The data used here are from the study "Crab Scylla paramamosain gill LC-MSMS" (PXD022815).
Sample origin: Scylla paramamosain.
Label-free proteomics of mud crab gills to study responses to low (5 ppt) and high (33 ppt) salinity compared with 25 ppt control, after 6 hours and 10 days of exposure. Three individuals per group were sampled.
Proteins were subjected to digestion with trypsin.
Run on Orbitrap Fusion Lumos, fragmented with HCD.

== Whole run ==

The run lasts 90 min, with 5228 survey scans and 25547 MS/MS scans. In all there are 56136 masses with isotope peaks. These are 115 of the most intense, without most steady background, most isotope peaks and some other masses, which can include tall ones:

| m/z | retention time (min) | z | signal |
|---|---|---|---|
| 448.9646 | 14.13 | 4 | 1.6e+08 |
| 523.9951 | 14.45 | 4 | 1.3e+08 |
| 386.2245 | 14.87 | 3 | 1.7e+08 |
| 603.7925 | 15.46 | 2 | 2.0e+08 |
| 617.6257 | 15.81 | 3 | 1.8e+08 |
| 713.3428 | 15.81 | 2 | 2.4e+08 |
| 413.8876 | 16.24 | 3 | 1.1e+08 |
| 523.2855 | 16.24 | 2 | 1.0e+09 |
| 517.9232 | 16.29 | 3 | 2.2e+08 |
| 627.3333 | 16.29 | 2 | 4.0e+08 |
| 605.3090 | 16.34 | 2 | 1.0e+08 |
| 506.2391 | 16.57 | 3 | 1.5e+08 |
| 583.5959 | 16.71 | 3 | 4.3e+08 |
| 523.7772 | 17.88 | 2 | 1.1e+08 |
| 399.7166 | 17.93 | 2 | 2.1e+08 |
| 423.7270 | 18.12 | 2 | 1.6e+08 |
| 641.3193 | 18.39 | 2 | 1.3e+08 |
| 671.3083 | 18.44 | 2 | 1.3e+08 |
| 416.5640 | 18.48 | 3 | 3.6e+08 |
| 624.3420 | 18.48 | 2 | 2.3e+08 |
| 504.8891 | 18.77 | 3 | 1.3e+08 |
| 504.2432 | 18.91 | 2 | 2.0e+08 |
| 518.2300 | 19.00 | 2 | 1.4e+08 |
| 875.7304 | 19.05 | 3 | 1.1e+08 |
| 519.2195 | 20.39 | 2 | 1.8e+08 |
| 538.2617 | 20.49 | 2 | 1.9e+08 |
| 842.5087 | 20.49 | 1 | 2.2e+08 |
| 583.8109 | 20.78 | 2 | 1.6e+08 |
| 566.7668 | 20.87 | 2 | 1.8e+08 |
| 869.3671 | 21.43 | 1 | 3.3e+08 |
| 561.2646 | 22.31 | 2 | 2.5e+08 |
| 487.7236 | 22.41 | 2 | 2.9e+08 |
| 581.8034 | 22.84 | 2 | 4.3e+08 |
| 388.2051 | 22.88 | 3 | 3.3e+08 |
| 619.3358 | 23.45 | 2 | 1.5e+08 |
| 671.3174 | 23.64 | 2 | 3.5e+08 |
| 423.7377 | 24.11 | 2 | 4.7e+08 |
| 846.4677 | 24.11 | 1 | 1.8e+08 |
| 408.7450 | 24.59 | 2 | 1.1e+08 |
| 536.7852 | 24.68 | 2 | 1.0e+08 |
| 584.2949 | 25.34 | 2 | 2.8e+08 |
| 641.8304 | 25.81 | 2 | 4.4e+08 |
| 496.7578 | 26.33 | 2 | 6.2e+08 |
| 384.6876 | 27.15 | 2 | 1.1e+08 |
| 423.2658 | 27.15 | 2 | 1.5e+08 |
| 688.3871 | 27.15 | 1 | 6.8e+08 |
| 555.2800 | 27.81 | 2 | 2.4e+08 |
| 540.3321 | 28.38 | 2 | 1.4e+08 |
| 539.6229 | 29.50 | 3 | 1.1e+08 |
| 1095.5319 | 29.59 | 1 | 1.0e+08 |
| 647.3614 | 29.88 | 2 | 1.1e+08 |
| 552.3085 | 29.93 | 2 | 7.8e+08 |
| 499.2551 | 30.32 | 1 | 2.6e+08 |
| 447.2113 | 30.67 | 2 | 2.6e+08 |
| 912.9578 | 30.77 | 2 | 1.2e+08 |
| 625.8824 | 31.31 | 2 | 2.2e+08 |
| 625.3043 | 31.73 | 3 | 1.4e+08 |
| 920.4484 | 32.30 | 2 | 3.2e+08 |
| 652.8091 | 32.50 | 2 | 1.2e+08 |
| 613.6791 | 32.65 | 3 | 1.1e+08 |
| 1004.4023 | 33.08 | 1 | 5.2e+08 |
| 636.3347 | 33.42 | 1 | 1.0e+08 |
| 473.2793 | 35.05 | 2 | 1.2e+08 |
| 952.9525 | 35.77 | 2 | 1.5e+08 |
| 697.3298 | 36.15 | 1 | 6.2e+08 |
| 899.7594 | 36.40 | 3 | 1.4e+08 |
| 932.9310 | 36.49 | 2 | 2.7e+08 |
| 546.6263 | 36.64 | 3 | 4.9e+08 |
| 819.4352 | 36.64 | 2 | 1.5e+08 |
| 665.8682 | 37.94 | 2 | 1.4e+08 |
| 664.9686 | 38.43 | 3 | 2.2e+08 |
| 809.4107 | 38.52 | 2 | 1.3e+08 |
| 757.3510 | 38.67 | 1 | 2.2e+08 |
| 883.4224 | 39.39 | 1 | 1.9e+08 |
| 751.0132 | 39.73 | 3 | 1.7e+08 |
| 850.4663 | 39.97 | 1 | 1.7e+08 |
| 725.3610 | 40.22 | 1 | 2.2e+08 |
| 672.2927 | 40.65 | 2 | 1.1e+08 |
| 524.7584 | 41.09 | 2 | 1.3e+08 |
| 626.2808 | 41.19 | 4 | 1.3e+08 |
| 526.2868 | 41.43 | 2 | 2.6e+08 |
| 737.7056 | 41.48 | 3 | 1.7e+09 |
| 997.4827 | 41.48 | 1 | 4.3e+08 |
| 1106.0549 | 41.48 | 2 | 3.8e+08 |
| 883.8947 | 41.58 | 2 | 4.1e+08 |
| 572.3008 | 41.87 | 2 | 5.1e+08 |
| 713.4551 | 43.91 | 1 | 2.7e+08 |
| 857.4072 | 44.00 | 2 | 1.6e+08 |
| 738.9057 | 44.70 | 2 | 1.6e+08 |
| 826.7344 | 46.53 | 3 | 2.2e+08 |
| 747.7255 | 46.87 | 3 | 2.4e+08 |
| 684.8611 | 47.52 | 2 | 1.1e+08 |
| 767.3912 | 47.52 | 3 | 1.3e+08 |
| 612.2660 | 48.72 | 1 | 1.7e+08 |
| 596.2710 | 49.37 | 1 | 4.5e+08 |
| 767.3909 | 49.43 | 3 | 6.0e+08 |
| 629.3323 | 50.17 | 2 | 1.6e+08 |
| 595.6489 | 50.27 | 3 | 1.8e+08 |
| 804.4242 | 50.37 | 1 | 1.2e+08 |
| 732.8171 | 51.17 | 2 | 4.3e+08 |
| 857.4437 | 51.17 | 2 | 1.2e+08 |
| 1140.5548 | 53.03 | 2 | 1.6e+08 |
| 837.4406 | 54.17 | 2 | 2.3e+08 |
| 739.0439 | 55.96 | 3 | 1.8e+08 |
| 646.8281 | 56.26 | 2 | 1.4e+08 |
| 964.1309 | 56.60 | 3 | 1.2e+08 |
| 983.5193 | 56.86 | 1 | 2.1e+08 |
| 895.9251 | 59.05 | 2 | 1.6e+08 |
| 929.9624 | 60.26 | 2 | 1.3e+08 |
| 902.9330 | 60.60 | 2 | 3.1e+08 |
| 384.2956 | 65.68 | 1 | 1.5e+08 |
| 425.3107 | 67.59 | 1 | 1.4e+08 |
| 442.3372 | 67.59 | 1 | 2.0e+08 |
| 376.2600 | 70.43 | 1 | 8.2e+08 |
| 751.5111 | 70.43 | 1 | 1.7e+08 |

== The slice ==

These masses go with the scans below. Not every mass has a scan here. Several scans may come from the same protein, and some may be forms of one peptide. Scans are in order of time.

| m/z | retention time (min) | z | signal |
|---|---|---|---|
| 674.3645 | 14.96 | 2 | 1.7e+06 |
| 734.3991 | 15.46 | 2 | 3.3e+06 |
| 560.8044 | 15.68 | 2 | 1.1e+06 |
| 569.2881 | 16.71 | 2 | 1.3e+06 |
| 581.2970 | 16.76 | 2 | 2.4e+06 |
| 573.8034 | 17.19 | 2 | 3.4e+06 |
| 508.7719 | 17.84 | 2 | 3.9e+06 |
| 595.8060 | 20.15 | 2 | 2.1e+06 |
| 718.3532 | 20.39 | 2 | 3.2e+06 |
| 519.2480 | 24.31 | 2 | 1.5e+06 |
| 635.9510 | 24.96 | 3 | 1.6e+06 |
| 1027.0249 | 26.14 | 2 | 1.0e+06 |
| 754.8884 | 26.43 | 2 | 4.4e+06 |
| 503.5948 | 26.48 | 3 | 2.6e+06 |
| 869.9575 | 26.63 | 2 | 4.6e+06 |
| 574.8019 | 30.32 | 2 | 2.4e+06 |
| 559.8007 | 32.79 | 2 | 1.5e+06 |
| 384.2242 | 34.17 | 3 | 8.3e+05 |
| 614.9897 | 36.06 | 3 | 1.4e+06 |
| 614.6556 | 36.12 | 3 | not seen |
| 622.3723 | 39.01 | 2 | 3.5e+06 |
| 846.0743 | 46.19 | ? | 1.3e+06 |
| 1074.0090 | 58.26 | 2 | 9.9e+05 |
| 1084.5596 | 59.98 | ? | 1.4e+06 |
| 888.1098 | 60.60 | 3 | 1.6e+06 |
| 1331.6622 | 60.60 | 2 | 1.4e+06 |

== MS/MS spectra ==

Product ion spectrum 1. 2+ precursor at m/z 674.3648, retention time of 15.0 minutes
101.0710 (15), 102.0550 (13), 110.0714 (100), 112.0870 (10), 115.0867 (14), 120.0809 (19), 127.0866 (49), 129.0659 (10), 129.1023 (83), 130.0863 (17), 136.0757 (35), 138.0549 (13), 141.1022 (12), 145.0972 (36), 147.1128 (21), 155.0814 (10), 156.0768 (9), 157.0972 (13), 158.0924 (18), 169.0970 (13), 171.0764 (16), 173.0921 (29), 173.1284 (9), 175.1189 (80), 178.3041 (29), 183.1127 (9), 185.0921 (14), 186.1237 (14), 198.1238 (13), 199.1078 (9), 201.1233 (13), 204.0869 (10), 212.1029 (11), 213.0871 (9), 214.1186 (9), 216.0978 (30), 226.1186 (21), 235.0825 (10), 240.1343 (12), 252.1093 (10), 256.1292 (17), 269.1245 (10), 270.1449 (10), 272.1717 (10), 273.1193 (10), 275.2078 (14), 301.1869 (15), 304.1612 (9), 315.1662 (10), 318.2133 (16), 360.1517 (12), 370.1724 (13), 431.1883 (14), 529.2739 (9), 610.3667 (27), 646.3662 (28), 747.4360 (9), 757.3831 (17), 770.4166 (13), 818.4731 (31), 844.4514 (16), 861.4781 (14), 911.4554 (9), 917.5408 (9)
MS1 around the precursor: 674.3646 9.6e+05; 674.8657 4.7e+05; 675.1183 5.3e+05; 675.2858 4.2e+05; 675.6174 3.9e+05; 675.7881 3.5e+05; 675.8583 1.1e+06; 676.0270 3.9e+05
Best candidate: none found

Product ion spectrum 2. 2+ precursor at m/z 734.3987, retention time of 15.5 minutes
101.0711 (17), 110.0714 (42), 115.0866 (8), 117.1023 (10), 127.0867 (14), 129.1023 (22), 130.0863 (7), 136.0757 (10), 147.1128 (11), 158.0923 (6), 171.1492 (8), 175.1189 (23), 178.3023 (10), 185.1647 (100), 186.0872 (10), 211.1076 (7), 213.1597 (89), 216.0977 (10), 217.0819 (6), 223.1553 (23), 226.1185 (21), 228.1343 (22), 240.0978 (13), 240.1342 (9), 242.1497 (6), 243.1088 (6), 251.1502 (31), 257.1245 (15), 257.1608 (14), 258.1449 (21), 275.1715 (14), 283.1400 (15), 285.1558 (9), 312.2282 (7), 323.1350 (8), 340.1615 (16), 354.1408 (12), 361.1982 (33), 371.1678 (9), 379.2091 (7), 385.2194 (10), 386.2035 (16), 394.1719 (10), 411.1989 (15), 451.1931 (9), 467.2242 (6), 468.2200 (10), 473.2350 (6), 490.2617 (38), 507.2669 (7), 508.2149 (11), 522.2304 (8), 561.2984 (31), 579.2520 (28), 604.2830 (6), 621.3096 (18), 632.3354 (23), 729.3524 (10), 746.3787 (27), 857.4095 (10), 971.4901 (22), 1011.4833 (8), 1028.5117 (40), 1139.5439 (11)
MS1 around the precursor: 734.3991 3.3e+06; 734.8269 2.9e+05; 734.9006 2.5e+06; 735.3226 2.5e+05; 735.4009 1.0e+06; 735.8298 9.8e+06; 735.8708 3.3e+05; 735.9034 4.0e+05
Best candidate: IVVQGPQNAASQQK
Match probability: 99%
Source protein: Talin-2 (O3P69_000954, A0AAW0UWY4)
Labelled peaks:
185.1647 a2
213.1597 b2
1028.5117 y10
490.2617 y4
561.2984 y5
746.3787 y7
632.3354 y6
228.1343 int. VQ
129.1023 y1-H2O
971.4901 y9
258.1449 y2-NH3
226.1185 int. PQ
101.0711 imm Q
386.2035 y3-NH3
340.1615 int. PQN
283.1400 int. QGP
257.1245 int. QQ
411.1989 int. QGPQ
275.1715 y2
257.1608 y2-H2O
1139.5439 y11-NH3
147.1128 y1
729.3524 y7-NH3
385.2194 y3-H2O
186.0872 int. QG
857.4095 y8-NH3
216.0977 int. SQ
285.1558 int. VQG
1011.4833 y10-NH3
312.2282 b3
130.0863 y1-NH3
158.0923 int. QG-CO
243.1088 int. QN
473.2350 y4-NH3

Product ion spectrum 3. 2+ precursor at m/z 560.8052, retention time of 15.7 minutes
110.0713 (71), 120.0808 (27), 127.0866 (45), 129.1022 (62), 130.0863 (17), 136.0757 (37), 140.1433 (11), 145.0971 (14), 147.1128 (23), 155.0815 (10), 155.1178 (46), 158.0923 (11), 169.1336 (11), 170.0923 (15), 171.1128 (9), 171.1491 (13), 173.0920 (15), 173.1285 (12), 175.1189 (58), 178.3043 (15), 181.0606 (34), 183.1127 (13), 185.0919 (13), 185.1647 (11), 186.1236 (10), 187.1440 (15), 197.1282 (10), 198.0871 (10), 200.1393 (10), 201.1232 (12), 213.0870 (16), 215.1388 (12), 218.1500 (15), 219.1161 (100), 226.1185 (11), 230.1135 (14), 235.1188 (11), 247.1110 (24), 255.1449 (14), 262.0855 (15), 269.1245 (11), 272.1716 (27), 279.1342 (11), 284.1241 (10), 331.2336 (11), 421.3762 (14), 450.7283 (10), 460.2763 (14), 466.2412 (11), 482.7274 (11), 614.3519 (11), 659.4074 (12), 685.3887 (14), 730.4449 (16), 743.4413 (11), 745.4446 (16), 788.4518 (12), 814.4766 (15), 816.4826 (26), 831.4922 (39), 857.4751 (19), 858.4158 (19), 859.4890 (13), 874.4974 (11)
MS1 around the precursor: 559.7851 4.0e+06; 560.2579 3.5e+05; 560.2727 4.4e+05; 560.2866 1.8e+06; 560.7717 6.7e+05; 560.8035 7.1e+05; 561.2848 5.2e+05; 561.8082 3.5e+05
Best candidate: unidentified

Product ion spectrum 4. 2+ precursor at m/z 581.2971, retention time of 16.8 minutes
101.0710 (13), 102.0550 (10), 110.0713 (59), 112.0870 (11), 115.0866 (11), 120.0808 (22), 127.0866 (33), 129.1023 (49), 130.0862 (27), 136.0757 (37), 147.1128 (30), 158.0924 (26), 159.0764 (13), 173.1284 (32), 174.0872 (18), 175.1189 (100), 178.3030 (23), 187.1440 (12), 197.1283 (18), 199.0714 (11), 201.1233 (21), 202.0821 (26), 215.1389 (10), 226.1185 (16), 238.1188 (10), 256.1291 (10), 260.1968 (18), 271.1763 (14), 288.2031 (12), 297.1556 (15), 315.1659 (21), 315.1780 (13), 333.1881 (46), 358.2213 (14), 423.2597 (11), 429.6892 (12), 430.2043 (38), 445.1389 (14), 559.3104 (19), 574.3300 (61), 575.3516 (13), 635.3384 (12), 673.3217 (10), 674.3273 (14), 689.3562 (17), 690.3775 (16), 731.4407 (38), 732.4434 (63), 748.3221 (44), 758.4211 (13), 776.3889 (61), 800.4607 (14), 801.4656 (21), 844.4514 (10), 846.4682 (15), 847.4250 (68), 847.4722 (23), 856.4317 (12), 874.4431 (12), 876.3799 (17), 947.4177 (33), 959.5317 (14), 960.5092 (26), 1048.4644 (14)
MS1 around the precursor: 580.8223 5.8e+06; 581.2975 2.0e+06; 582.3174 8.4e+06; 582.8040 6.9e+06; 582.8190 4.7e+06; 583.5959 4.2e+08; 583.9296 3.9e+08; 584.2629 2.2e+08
Best candidate: NSLASDSAGAIR
Match probability: 99%
Source protein: Talin-2 (O3P69_000954, A0AAW0UWY4)
Labelled peaks:
175.1189 y1
847.4250 y9
776.3889 y8
574.3300 y6
960.5092 y10
202.0821 b2
158.0924 y1-NH3
315.1659 b3
174.0872 a2
689.3562 y7
297.1556 b3-H2O
271.1763 y2-NH3
288.2031 y2
112.0870 imm R-NH3

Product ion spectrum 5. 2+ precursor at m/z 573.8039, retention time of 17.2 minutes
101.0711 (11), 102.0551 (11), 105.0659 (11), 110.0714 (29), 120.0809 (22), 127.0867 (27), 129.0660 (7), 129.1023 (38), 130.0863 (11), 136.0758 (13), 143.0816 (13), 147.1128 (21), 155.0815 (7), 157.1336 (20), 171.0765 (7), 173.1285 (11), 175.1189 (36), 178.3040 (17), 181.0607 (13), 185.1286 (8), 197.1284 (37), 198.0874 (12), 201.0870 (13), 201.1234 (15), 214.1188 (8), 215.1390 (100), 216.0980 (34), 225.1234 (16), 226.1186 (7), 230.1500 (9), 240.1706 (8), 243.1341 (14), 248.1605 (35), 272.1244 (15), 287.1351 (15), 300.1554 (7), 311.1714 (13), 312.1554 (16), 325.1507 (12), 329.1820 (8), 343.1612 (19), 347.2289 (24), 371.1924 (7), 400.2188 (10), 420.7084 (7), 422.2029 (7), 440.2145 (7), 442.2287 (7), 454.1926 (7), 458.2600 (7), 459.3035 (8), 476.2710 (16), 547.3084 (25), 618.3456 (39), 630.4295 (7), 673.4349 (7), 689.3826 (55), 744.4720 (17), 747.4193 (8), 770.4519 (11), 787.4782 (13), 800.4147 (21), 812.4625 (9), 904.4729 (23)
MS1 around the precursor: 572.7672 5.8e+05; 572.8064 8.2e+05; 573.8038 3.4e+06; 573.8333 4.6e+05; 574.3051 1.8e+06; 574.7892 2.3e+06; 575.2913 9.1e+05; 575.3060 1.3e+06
Best candidate: ELSQAAAEVTK
Match probability: 99%
Source protein: Talin-2 (O3P69_000954, A0AAW0UWY4)
Labelled peaks:
215.1390 a2
689.3826 y7
618.3456 y6
129.1023 y1-H2O
248.1605 y2
216.0980 int. SQ
547.3084 y5
347.2289 y3
904.4729 y9
147.1128 y1
800.4147 y8-NH3
343.1612 int. AAAE
476.2710 y4
225.1234 b2-H2O
312.1554 b3-H2O
287.1351 int. SQA
272.1244 int. AAE
201.1234 int. LS
243.1341 b2
143.0816 int. AA
311.1714 int. LSQ-H2O
201.0870 int. AE
198.0874 int. SQ-H2O
102.0551 a1
130.0863 y1-NH3
173.1285 int. LS-CO
101.0711 imm Q
400.2188 y8-H2O++
230.1500 y2-H2O
329.1820 int. LSQ
214.1188 int. AAA
300.1554 int. AEV
371.1924 int. AAEV
440.2145 b4-H2O
458.2600 y4-H2O

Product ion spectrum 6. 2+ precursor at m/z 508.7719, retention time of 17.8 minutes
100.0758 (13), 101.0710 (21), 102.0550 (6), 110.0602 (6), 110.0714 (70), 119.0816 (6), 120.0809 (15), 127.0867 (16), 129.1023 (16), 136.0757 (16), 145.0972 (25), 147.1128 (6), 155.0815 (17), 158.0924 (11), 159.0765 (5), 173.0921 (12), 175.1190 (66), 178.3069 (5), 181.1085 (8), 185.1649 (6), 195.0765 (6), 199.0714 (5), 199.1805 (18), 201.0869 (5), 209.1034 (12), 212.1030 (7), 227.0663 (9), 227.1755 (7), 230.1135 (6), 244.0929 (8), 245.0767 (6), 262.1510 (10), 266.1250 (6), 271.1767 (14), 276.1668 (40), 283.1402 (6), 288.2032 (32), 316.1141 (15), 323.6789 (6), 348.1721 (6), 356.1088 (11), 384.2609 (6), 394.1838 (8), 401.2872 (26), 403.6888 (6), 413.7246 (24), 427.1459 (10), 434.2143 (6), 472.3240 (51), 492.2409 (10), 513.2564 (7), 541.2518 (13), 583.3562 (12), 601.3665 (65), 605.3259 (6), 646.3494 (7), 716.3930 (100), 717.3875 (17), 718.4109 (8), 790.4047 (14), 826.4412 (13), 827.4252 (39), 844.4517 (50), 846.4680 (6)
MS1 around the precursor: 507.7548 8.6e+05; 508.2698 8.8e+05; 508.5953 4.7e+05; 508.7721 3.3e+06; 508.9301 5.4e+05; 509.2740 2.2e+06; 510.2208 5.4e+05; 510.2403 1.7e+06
Best candidate: ATQDEALLR
Match probability: 99%
Source protein: Talin-2 (O3P69_000954, A0AAW0UWY4)
Labelled peaks:
716.3930 y6
175.1190 y1
601.3665 y5
472.3240 y4
844.4517 y7
827.4252 y7-NH3
288.2032 y2
401.2872 y3
145.0972 a2
413.7246 y7-H2O++
101.0710 imm Q
199.1805 int. LL-CO
155.0815 b2-H2O
316.1141 int. DEA
271.1767 y2-NH3
826.4412 y7-H2O
583.3562 y5-H2O
173.0921 b2
158.0924 y1-NH3
227.0663 int. DE-H2O
244.0929 int. QD
212.1030 int. TQ-H2O
227.1755 int. LL
102.0550 imm E
245.0767 int. DE
283.1402 b3-H2O
230.1135 int. TQ
384.2609 y3-NH3
201.0869 int. EA

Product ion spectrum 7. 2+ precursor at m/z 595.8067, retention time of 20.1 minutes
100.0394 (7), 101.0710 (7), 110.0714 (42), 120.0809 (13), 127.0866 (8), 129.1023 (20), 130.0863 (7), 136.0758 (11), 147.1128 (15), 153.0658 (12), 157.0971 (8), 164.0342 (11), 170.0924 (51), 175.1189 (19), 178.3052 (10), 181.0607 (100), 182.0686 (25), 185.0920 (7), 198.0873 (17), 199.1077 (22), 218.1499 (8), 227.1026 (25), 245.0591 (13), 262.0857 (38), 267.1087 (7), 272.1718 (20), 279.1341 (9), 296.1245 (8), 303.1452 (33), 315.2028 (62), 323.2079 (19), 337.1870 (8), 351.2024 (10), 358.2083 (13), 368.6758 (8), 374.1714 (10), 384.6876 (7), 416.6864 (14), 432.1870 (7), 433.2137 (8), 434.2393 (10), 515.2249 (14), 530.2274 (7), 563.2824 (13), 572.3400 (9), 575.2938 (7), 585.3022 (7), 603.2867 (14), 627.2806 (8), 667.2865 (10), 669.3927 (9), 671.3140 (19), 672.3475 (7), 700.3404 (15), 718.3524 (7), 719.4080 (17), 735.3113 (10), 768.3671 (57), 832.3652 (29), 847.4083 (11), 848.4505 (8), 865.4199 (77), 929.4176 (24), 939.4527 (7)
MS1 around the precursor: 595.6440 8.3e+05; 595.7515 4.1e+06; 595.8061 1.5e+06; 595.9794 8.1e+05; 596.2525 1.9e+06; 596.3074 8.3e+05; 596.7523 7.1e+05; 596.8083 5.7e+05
Best candidate: ASSPEFASVPAK
Match probability: 90%
Source protein: Talin-2 (O3P69_000954, A0AAW0UWY4)
Labelled peaks:
315.2028 y3
129.1023 y1-H2O
719.4080 y7
147.1128 y1
120.0809 imm F
351.2024 y7-H2O++
572.3400 y6
848.4505 y8
218.1499 y2
130.0863 y1-NH3

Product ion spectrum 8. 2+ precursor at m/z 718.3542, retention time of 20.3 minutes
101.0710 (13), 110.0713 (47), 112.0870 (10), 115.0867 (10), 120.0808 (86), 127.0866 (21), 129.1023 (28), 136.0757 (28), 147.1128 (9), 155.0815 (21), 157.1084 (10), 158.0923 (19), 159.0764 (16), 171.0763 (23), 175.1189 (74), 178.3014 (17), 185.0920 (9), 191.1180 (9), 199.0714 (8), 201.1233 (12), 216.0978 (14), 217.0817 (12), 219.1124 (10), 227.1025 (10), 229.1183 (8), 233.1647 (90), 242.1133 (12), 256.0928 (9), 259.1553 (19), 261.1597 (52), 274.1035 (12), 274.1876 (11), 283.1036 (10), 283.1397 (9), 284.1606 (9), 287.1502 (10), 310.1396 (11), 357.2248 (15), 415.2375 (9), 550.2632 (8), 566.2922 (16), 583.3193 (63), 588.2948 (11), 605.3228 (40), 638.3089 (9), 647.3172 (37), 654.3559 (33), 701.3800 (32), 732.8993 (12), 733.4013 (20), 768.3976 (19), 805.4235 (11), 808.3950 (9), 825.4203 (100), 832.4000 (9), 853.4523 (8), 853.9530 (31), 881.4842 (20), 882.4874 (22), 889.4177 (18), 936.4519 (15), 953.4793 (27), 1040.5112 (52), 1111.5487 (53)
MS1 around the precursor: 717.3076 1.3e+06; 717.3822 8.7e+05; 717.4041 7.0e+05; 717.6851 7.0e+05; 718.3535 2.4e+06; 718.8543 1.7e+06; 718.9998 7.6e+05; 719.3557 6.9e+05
Best candidate: LFASQGNAPEM[Oxidation]VR
Match probability: 99%
Source protein: Talin-2 (O3P69_000954, A0AAW0UWY4)
Labelled peaks:
825.4203 y8-CH4SO
233.1647 a2
120.0808 imm F
175.1189 y1
583.3193 y5-CH4SO
1111.5487 y11-CH4SO
261.1597 b2
1040.5112 y10-CH4SO
647.3172 y5
654.3559 y6-CH4SO
953.4793 y9-CH4SO
158.0923 y1-NH3
768.3976 y7-CH4SO
889.4177 y8
357.2248 y3-CH4SO
101.0710 imm Q
274.1876 y2
157.1084 y1-H2O
112.0870 imm R-NH3
283.1397 int. NAP
832.4000 y7
550.2632 y4

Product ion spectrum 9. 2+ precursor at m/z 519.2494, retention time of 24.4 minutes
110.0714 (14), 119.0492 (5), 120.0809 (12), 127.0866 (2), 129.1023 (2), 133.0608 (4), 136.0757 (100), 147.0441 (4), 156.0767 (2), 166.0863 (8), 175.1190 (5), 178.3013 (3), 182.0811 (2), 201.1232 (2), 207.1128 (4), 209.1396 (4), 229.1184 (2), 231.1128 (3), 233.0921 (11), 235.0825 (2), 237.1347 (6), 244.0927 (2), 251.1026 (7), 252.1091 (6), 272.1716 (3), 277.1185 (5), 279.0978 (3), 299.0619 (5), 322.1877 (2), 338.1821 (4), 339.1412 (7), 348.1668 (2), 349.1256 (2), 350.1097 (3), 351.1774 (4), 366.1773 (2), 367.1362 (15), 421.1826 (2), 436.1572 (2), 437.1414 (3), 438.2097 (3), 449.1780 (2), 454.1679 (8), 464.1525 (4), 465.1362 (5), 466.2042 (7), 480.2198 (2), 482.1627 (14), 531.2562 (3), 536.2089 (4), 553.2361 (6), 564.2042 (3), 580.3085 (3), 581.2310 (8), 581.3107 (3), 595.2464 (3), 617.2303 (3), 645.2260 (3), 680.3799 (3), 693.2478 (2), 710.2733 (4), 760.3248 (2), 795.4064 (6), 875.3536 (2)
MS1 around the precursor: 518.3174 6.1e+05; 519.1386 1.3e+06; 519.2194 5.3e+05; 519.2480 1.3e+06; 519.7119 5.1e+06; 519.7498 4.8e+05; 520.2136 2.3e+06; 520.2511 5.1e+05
Best candidate: DQDVLEYR
Match probability: 95%
Source protein: Talin-2 (O3P69_000954, A0AAW0UWY4)
Labelled peaks:
136.0757 imm Y
175.1190 y1
338.1821 y2
580.3085 y4
244.0927 b2

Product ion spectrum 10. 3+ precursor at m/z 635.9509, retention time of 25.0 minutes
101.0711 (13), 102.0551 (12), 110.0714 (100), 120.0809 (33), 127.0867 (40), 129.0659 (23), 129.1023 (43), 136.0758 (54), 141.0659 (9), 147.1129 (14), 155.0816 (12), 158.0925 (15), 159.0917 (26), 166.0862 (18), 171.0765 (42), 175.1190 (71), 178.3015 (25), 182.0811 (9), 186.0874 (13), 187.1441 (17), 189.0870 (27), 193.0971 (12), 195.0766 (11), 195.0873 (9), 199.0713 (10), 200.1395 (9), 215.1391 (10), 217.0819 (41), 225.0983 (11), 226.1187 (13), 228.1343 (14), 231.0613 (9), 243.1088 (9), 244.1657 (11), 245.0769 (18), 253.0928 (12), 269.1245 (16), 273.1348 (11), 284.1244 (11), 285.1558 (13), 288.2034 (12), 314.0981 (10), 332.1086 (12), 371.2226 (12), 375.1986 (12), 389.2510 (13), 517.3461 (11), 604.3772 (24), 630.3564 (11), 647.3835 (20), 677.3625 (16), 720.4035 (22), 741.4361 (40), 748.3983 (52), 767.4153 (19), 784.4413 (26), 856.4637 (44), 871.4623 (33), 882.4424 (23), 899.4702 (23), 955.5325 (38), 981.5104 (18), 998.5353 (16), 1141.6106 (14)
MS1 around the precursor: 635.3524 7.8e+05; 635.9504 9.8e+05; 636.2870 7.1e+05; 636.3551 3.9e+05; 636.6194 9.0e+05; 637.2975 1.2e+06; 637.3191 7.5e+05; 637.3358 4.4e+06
Best candidate: no peptide assigned

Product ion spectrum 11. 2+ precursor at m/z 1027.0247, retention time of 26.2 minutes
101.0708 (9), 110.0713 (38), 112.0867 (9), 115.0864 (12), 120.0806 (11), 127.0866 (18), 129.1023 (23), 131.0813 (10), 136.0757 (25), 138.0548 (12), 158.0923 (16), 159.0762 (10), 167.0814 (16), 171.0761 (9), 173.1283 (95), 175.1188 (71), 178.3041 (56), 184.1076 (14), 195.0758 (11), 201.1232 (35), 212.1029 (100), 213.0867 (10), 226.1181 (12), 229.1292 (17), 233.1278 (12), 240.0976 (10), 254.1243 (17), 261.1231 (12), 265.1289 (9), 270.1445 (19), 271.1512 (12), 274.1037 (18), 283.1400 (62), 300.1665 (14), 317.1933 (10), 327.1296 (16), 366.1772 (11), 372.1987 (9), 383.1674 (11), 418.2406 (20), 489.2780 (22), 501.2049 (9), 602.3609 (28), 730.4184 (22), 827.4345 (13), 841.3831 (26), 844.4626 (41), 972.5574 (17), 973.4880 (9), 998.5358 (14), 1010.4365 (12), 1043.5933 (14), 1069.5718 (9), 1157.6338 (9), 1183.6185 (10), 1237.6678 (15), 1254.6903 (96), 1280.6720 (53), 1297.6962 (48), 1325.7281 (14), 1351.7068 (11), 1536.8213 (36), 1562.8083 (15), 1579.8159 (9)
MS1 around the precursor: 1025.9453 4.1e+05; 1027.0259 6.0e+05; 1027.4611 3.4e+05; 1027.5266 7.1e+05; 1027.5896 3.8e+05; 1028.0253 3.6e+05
Best candidate: unknown

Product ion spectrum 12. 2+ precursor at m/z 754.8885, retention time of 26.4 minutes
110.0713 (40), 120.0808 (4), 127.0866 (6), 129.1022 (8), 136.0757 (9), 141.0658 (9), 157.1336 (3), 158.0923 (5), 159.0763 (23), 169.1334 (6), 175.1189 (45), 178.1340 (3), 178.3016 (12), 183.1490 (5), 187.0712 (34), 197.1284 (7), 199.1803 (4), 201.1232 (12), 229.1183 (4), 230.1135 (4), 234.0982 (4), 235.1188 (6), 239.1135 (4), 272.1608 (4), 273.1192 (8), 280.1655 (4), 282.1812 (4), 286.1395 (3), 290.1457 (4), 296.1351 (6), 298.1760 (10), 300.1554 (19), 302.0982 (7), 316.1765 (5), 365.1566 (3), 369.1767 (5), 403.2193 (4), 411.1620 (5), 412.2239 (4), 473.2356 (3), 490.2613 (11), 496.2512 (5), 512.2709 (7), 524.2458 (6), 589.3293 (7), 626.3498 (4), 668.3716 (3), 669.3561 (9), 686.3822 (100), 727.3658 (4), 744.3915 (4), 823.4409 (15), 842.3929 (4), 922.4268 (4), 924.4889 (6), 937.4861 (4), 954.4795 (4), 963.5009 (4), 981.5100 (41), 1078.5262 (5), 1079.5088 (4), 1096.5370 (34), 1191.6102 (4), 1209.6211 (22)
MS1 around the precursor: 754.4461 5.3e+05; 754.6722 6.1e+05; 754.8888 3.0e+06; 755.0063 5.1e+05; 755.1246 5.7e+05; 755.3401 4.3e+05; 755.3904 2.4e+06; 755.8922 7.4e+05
Best candidate: DAILDGTHPVTVDR
Match probability: 99%
Source protein: Talin-2 (O3P69_000954, A0AAW0UWY4)
Labelled peaks:
686.3822 y6
175.1189 y1
981.5100 y9
110.0713 imm H
1096.5370 y10
187.0712 b2
159.0763 a2
1209.6211 y11
300.1554 b3
823.4409 y7
201.1232 int. VT
490.2613 y4
298.1760 int. PVT
669.3561 y6-NH3
273.1192 y2-NH3
512.2709 int. PVTVD
589.3293 y5
197.1284 int. PV
296.1351 int. GTH
169.1334 int. PV-CO
235.1188 int. HP
924.4889 y8
411.1620 int. DGTH
158.0923 y1-NH3
1078.5262 y10-H2O
412.2239 y7++
272.1608 a3
963.5009 y9-H2O
403.2193 y7-H2O++
229.1183 int. LD
290.1457 y2
280.1655 int. PVT-H2O
1191.6102 y11-H2O
1079.5088 y10-NH3
239.1135 int. TH
668.3716 y6-H2O
286.1395 int. LDG
473.2356 y4-NH3

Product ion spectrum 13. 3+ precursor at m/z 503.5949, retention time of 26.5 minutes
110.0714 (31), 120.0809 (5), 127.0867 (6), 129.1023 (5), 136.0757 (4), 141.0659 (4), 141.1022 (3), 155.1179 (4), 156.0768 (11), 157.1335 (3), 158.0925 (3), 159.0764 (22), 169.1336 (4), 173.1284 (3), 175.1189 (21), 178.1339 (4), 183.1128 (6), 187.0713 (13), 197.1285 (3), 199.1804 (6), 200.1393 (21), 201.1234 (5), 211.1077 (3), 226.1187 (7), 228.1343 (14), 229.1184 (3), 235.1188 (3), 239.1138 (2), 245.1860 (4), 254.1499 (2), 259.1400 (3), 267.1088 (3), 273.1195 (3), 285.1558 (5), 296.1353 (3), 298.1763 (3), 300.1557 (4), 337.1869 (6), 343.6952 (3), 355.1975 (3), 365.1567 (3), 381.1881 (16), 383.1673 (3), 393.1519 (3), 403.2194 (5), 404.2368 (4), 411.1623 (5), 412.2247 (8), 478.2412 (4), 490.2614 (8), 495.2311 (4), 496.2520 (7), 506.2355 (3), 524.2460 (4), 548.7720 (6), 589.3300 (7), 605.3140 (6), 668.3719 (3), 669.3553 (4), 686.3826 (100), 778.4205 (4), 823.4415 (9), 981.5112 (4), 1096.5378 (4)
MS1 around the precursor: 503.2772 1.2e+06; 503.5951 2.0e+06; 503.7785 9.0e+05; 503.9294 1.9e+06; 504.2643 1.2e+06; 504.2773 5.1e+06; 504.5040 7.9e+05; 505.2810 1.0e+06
The same neutral mass as scan 12, in a different charge state and at about the same time. The peaks in common include scan 12's y1, y4, y5, y6, y7, y7++, y9 and y10.
Best candidate: DAILDGTHPVTVDR
Match probability: 99%
Source protein: Talin-2 (O3P69_000954, A0AAW0UWY4)
Labelled peaks:
686.3826 y6
110.0714 imm H
159.0764 a2
175.1189 y1
187.0713 b2
823.4415 y7
490.2614 y4
412.2247 y7++
589.3300 y5
183.1128 int. VT-H2O
605.3140 y11++
548.7720 y10++
403.2194 y7-H2O++
411.1623 int. DGTH
201.1234 int. VT
1096.5378 y10
669.3553 y6-NH3
300.1557 b3
981.5112 y9
169.1336 int. PV-CO
296.1353 int. GTH
197.1285 int. PV
343.6952 y6++
298.1763 int. PVT
173.1284 int. VT-CO
235.1188 int. HP
229.1184 int. LD
158.0925 y1-NH3
668.3719 y6-H2O
273.1195 y2-NH3
239.1138 int. TH

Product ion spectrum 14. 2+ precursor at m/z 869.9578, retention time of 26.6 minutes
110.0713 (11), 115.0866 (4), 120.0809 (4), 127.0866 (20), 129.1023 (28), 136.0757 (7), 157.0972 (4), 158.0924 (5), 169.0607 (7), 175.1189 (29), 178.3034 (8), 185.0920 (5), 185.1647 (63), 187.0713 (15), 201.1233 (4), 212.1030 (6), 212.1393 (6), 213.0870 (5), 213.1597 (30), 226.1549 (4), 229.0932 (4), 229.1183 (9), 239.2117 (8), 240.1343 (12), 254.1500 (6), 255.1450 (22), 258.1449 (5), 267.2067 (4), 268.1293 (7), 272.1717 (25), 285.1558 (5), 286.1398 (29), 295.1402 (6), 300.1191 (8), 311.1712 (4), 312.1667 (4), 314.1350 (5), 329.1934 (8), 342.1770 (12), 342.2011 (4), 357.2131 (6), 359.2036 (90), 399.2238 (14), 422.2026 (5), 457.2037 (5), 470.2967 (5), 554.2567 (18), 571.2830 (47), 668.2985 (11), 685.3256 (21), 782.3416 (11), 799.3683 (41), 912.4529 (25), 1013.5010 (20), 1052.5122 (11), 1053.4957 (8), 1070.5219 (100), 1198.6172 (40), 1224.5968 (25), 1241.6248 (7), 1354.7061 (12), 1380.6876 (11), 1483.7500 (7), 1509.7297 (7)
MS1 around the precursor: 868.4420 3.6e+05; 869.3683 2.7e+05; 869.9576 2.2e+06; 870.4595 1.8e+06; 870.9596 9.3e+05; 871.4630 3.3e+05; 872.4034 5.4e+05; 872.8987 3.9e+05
Best candidate: LVEGVK[Carbamyl]GTINNPDSPR
Match probability: 90%
Source protein: Talin-2 (O3P69_000954, A0AAW0UWY4)
Labelled peaks:
1070.5219 y10
359.2036 y3
185.1647 a2
571.2830 y5
799.3683 y7
213.1597 b2
286.1398 int. VEG
175.1189 y1
129.1023 int. GV-CO
1224.5968 y11-NH3
272.1717 y2
912.4529 y8
255.1450 y2-NH3
685.3256 y6
1013.5010 y9
554.2567 y5-NH3
187.0713 int. EG
399.2238 b4
342.1770 y3-NH3
668.2985 y6-NH3
1052.5122 y10-H2O
782.3416 y7-NH3
229.1183 int. VE
300.1191 int. PDS
1053.4957 y10-NH3
1509.7297 y14-NH3
1241.6248 y11
169.0607 int. EG-H2O
268.1293 int. VEG-H2O
212.1030 int. NP
213.0870 int. PD
457.2037 y4-NH3
185.0920 int. SP
158.0924 y1-NH3
201.1233 int. VE-CO
157.0972 int. GV
342.2011 b3
229.0932 int. NN

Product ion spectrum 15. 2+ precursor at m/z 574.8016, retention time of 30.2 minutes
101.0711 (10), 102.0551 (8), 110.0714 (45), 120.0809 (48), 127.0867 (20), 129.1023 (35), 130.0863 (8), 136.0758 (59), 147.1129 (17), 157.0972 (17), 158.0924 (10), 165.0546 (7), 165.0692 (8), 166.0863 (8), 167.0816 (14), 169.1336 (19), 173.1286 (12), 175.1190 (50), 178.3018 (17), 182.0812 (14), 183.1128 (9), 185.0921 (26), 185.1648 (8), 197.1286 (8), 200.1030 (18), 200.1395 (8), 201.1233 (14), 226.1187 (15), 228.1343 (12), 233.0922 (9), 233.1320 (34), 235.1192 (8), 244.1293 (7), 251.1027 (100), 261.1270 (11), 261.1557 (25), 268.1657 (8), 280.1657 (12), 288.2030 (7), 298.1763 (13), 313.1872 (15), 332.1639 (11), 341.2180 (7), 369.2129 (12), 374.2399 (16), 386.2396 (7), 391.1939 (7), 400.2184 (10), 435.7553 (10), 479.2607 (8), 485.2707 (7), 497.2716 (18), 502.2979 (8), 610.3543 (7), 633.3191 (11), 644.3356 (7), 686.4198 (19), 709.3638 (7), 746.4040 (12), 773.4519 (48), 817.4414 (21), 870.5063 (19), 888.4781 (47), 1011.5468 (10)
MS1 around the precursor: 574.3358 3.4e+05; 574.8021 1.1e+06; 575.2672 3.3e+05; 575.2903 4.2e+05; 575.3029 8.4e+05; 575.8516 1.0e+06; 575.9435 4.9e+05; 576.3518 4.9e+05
Best candidate: M[Oxidation]IAALLETDR
Match probability: 99%
Source protein: Talin-2 (O3P69_000954, A0AAW0UWY4)
Labelled peaks:
175.1190 y1
888.4781 y8
233.1320 a2
817.4414 y7
746.4040 y6
633.3191 y5
332.1639 b3
261.1270 b2
400.2184 y7-H2O++
158.0924 y1-NH3
268.1657 b3-CH4SO
197.1286 b2-CH4SO
102.0551 imm E
391.1939 y3

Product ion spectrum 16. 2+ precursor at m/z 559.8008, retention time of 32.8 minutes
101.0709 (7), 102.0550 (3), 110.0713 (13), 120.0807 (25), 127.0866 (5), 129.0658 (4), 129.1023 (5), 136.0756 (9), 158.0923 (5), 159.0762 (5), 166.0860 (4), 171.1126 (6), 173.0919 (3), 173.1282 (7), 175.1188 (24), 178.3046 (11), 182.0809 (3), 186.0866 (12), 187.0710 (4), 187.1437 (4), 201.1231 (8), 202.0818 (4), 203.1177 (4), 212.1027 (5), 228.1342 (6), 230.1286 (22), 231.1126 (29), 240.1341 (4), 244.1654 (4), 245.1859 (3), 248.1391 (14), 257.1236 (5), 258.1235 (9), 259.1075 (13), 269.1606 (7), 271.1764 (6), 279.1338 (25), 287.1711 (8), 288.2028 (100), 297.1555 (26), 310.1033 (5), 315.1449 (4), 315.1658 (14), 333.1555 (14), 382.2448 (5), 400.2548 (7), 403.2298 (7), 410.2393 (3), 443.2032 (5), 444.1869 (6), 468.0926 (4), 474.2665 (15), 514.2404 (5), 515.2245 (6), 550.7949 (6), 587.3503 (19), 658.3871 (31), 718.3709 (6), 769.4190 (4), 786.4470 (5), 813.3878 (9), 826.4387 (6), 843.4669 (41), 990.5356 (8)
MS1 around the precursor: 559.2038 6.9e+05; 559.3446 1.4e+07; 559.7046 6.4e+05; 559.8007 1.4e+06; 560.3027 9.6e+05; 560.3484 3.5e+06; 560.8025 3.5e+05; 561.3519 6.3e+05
Best candidate: QFGQALADLR
Match probability: 99%
Source protein: Talin-2 (O3P69_000954, A0AAW0UWY4)
Labelled peaks:
288.2028 y2
843.4669 y8
658.3871 y6
120.0807 imm F
175.1188 y1
587.3503 y5
474.2665 y4
248.1391 a2
333.1555 b3
259.1075 b2-NH3
186.0866 int. GQ
813.3878 b8-H2O
258.1235 b2-H2O
990.5356 y9
403.2298 y3
101.0709 a1
550.7949 prec-H2O++
271.1764 y2-NH3
444.1869 b4-NH3
826.4387 y8-NH3
515.2245 b5-NH3
786.4470 y7
443.2032 b4-H2O
257.1236 int. GQA
158.0923 y1-NH3
159.0762 int. AD-CO
514.2404 b5-H2O
769.4190 y7-NH3
187.0710 int. AD
315.1449 b3-H2O

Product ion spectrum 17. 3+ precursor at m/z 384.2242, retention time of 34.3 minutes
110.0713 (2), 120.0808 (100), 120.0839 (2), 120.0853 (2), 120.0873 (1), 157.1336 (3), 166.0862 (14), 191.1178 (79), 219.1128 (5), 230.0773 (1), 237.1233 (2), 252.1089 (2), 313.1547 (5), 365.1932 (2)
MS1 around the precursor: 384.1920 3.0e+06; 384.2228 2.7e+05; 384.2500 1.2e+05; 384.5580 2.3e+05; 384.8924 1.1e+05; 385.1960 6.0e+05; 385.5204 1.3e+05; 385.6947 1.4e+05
Best candidate: ALNDLLNHIK
Match probability: 60%
Source protein: Talin-2 (O3P69_000954, A0AAW0UWY4), if the peptide is right
Labelled peaks:
157.1336 a2
110.0713 imm H

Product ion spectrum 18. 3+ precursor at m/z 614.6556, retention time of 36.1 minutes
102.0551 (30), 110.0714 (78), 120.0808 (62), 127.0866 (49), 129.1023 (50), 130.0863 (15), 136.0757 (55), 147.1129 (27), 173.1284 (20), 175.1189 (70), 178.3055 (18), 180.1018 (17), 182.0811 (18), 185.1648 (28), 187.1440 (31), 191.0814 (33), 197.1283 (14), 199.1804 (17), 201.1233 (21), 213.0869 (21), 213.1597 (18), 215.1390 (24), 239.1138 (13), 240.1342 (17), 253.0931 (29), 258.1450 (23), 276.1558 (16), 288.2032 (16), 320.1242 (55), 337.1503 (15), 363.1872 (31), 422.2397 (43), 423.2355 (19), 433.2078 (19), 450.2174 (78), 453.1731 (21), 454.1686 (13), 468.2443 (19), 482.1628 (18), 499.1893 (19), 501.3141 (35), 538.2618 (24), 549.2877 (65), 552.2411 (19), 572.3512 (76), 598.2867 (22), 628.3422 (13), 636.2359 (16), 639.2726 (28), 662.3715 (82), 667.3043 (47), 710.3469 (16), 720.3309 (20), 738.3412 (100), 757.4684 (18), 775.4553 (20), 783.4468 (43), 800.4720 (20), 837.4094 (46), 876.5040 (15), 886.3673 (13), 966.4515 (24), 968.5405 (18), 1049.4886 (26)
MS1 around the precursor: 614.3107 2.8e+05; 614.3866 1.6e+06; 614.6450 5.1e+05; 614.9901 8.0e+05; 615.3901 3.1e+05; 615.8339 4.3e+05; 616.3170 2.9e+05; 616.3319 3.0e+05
Best candidate: VSVHDEAVETILVSSEK
Match probability: 99%
Source protein: Talin-2 (O3P69_000954, A0AAW0UWY4)
Labelled peaks:
738.3412 b7
662.3715 y6
110.0714 imm H
450.2174 y4
549.2877 y5
129.1023 y1-H2O
667.3043 b6
837.4094 b8
363.1872 y3
102.0551 imm E
147.1129 y1
1049.4886 b10-H2O
538.2618 b5
966.4515 b9
258.1450 y2-H2O
453.1731 int. HDEA
720.3309 b7-H2O
775.4553 y7
423.2355 b4
276.1558 y2
710.3469 a7
130.0863 y1-NH3
876.5040 y8

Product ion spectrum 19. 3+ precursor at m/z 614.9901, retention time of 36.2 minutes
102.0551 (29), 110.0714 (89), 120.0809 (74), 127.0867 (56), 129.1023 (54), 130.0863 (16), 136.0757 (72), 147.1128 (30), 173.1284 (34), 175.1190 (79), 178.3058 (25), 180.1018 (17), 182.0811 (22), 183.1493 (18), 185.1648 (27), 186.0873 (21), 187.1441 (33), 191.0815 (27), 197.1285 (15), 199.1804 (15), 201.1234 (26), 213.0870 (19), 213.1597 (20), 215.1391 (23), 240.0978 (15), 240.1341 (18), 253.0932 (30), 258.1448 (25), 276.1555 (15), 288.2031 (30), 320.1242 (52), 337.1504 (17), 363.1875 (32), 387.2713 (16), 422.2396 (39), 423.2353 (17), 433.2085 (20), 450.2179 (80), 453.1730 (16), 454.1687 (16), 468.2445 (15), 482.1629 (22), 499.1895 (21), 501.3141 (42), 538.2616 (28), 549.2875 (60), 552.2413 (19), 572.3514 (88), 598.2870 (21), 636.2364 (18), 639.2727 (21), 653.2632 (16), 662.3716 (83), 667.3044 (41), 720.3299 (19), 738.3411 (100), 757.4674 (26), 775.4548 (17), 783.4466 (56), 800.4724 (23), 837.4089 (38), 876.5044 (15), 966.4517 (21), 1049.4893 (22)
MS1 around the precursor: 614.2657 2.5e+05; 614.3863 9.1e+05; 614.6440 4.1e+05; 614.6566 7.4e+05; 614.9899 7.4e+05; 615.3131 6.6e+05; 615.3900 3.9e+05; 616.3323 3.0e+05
Best candidate: VSVHDEAVETILVSSEK picked at isotope +1
Match probability: 99%
Source protein: Talin-2 (O3P69_000954, A0AAW0UWY4)
Labelled peaks:
738.3411 b7
110.0714 imm H
662.3716 y6
450.2179 y4
549.2875 y5
129.1023 y1-H2O
667.3044 b6
837.4089 b8
363.1875 y3
147.1128 y1
102.0551 imm E
538.2616 b5
258.1448 y2-H2O
1049.4893 b10-H2O
966.4517 b9
720.3299 b7-H2O
423.2353 b4
775.4548 y7
453.1730 int. HDEA
130.0863 y1-NH3
876.5044 y8
276.1555 y2

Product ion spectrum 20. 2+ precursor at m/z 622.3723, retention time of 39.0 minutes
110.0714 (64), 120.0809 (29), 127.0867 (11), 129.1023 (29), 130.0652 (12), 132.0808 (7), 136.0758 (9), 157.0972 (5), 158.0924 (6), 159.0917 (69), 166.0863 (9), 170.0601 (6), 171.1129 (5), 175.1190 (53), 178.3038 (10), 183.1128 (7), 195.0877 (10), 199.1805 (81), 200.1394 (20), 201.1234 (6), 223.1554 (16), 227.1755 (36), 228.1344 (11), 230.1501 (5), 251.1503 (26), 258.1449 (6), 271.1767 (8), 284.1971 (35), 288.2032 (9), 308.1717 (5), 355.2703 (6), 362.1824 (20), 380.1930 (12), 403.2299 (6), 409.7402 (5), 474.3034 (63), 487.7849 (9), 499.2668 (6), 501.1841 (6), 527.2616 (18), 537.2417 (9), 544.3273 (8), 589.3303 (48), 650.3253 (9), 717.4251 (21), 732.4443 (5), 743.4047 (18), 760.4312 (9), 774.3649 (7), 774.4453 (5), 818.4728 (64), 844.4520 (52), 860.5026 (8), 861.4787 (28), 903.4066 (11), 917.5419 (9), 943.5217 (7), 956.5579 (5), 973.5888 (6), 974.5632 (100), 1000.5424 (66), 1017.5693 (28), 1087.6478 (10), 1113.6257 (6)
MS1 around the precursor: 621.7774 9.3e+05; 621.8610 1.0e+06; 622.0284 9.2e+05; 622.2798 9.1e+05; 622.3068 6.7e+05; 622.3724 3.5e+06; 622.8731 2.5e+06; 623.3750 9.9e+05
Best candidate: unassigned

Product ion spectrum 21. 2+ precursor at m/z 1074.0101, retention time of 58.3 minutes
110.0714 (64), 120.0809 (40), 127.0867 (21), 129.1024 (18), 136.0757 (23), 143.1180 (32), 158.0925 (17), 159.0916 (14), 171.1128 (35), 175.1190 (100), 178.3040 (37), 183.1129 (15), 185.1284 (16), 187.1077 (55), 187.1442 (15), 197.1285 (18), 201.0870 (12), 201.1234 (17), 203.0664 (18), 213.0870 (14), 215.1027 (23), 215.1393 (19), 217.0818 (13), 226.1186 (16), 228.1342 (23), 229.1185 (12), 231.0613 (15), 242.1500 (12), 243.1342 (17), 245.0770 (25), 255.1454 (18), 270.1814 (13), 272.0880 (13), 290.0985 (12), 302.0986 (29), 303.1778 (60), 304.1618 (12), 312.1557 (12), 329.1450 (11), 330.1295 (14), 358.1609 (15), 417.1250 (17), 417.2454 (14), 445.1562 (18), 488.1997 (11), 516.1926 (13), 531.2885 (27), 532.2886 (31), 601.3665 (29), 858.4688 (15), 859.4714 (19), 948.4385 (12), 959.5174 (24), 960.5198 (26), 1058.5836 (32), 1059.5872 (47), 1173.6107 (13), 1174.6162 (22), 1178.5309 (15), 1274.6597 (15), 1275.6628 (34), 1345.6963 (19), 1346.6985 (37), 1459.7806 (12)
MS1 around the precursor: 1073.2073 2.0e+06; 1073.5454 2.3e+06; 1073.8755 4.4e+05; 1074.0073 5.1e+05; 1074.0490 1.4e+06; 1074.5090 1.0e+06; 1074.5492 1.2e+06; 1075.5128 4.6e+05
Best candidate: DVDDAILNITESTNDLDAGR
Match probability: 90%
Source protein: Talin-2 (O3P69_000954, A0AAW0UWY4)
Labelled peaks:
175.1190 y1
303.1778 y3
187.1077 a2
302.0986 int. DDA
531.2885 y5
215.1027 b2
445.1562 b4
158.0925 y1-NH3
1178.5309 y11
330.1295 b3
516.1926 b5
948.4385 y9
488.1997 a5

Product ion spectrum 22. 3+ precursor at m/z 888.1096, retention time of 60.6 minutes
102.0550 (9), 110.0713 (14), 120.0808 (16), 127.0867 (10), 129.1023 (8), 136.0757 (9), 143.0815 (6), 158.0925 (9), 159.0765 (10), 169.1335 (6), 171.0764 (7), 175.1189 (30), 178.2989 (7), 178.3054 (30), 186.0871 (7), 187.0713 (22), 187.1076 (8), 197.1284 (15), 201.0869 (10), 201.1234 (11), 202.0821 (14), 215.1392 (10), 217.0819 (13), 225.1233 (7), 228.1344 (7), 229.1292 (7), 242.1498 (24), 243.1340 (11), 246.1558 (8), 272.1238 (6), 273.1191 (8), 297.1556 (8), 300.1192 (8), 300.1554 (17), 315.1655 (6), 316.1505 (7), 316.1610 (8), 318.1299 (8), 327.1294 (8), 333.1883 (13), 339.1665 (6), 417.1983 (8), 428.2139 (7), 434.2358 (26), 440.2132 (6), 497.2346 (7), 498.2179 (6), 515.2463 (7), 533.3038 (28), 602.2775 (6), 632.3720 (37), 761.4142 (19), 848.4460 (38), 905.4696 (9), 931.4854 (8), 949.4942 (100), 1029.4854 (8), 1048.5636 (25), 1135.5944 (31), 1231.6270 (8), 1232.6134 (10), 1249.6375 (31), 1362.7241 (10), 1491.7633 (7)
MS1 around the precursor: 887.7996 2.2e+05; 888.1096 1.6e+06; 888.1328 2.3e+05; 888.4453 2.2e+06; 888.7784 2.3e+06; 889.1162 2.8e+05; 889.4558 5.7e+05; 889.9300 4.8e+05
Best candidate: GELQSELSNAAAELNSVTSEVVTSAR
Match probability: 99%
Source protein: Talin-2 (O3P69_000954, A0AAW0UWY4)
Labelled peaks:
949.4942 y9
848.4460 y8
632.3720 y6
1135.5944 y11
1249.6375 y12
175.1189 y1
533.3038 y5
434.2358 y4
1048.5636 y10
242.1498 int. LQ
187.0713 b2
761.4142 y7
300.1554 b3
202.0821 int. SN
333.1883 y3
217.0819 int. SE
201.1234 int. LS
243.1340 int. EL
215.1392 int. EL-CO
201.0869 int. AE
1362.7241 y13
159.0765 a2
1232.6134 y12-NH3
158.0925 y1-NH3
102.0550 imm E
300.1192 int. TSE-H2O
417.1983 int. SELS
297.1556 int. LSN-H2O
273.1191 int. SNA
318.1299 int. TSE
931.4854 y9-H2O
1231.6270 y12-H2O
1029.4854 b10
316.1610 y3-NH3
187.1076 int. SV
246.1558 y2
428.2139 b4
228.1344 int. LN
186.0871 int. NA
1491.7633 y14
229.1292 y2-NH3
515.2463 b5
225.1233 int. EL-H2O
497.2346 b5-H2O
316.1505 int. SEV
143.0815 int. AA
315.1655 int. LSN
498.2179 b5-NH3
272.1238 int. AAE

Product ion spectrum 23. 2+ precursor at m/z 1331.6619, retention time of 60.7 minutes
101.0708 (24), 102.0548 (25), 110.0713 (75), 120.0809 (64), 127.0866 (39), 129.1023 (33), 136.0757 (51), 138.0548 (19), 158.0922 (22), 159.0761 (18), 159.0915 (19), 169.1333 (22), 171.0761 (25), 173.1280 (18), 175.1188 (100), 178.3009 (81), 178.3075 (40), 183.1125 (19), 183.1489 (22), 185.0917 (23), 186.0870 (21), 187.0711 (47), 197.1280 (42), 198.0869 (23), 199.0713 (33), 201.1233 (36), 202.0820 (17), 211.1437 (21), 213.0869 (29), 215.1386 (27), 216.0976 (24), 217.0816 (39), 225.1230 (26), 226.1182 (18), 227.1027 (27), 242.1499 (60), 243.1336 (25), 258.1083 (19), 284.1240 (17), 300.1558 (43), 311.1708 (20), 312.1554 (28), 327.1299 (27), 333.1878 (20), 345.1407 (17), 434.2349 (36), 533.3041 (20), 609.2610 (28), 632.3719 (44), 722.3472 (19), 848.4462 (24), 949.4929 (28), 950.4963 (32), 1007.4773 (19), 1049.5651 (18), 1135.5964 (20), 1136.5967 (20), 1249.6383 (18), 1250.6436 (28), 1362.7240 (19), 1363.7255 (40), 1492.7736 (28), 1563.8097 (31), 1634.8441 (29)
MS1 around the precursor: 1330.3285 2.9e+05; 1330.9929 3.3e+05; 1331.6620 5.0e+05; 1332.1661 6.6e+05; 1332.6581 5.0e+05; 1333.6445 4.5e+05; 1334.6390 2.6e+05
The same neutral mass as scan 22, at another charge and at about the same time. Recurring here: that scan's y4, y5, y6, y8, y9, y11, y12 and y13.
Best candidate: GELQSELSNAAAELNSVTSEVVTSAR
Match probability: 90%
Source protein: Talin-2 (O3P69_000954, A0AAW0UWY4)
Labelled peaks:
175.1188 y1
187.0711 b2
632.3719 y6
300.1558 b3
434.2349 y4
950.4963 y9 M+1
1250.6436 y12 M+1
949.4929 y9
327.1299 int. QSE-H2O
102.0548 imm E
848.4462 y8
101.0708 imm Q
158.0922 y1-NH3
533.3041 y5
1136.5967 y11 M+1
1135.5964 y11
333.1878 y3
1362.7240 y13
1249.6383 y12
159.0761 a2
345.1407 int. QSE

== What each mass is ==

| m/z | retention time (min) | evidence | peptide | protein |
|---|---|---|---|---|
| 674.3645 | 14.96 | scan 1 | no label | - |
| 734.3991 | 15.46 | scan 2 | IVVQGPQNAASQQK | Talin-2 (A0AAW0UWY4) |
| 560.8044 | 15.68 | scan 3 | no label | - |
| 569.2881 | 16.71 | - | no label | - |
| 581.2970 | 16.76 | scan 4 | NSLASDSAGAIR | Talin-2 (A0AAW0UWY4) |
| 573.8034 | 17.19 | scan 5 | ELSQAAAEVTK | Talin-2 (A0AAW0UWY4) |
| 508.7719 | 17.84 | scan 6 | ATQDEALLR | Talin-2 (A0AAW0UWY4) |
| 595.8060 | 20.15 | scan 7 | ASSPEFASVPAK | Talin-2 (A0AAW0UWY4) |
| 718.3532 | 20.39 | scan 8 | LFASQGNAPEM[Oxidation]VR | Talin-2 (A0AAW0UWY4) |
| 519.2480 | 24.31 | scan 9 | DQDVLEYR | Talin-2 (A0AAW0UWY4) |
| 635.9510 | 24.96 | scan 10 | no label | - |
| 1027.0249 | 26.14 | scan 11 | no label | - |
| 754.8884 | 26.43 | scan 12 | DAILDGTHPVTVDR | Talin-2 (A0AAW0UWY4) |
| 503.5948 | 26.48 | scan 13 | DAILDGTHPVTVDR | Talin-2 (A0AAW0UWY4) |
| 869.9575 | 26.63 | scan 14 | LVEGVK[Carbamyl]GTINNPDSPR | Talin-2 (A0AAW0UWY4) |
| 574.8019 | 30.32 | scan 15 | M[Oxidation]IAALLETDR | Talin-2 (A0AAW0UWY4) |
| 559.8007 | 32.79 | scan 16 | QFGQALADLR | Talin-2 (A0AAW0UWY4) |
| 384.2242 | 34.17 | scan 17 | ALNDLLNHIK (uncertain) | Talin-2 (A0AAW0UWY4), if the peptide is right |
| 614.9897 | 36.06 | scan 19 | VSVHDEAVETILVSSEK picked at isotope +1 | Talin-2 (A0AAW0UWY4) |
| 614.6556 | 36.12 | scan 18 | VSVHDEAVETILVSSEK | Talin-2 (A0AAW0UWY4) |
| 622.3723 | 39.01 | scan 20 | no label | - |
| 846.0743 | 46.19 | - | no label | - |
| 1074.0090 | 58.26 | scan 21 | DVDDAILNITESTNDLDAGR | Talin-2 (A0AAW0UWY4) |
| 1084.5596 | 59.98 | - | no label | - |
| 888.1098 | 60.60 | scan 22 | GELQSELSNAAAELNSVTSEVVTSAR | Talin-2 (A0AAW0UWY4) |
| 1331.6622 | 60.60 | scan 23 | GELQSELSNAAAELNSVTSEVVTSAR | Talin-2 (A0AAW0UWY4) |

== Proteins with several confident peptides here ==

- Scans 2, 4, 5, 6, 7, 8, 9, 12, 13, 14, 15, 16, 18, 19, 21, 22 and 23: 14 peptides of Talin-2 (O3P69_000954, A0AAW0UWY4). These scans cover residues 75-82, 226-239, 612-621, 774-793, 812-841, 982-997, 1042-1051, 1187-1200, 1224-1243, 1252-1277, 1592-1603 and 1911-1922 of its 2708 residues. Scan 17 may belong here too.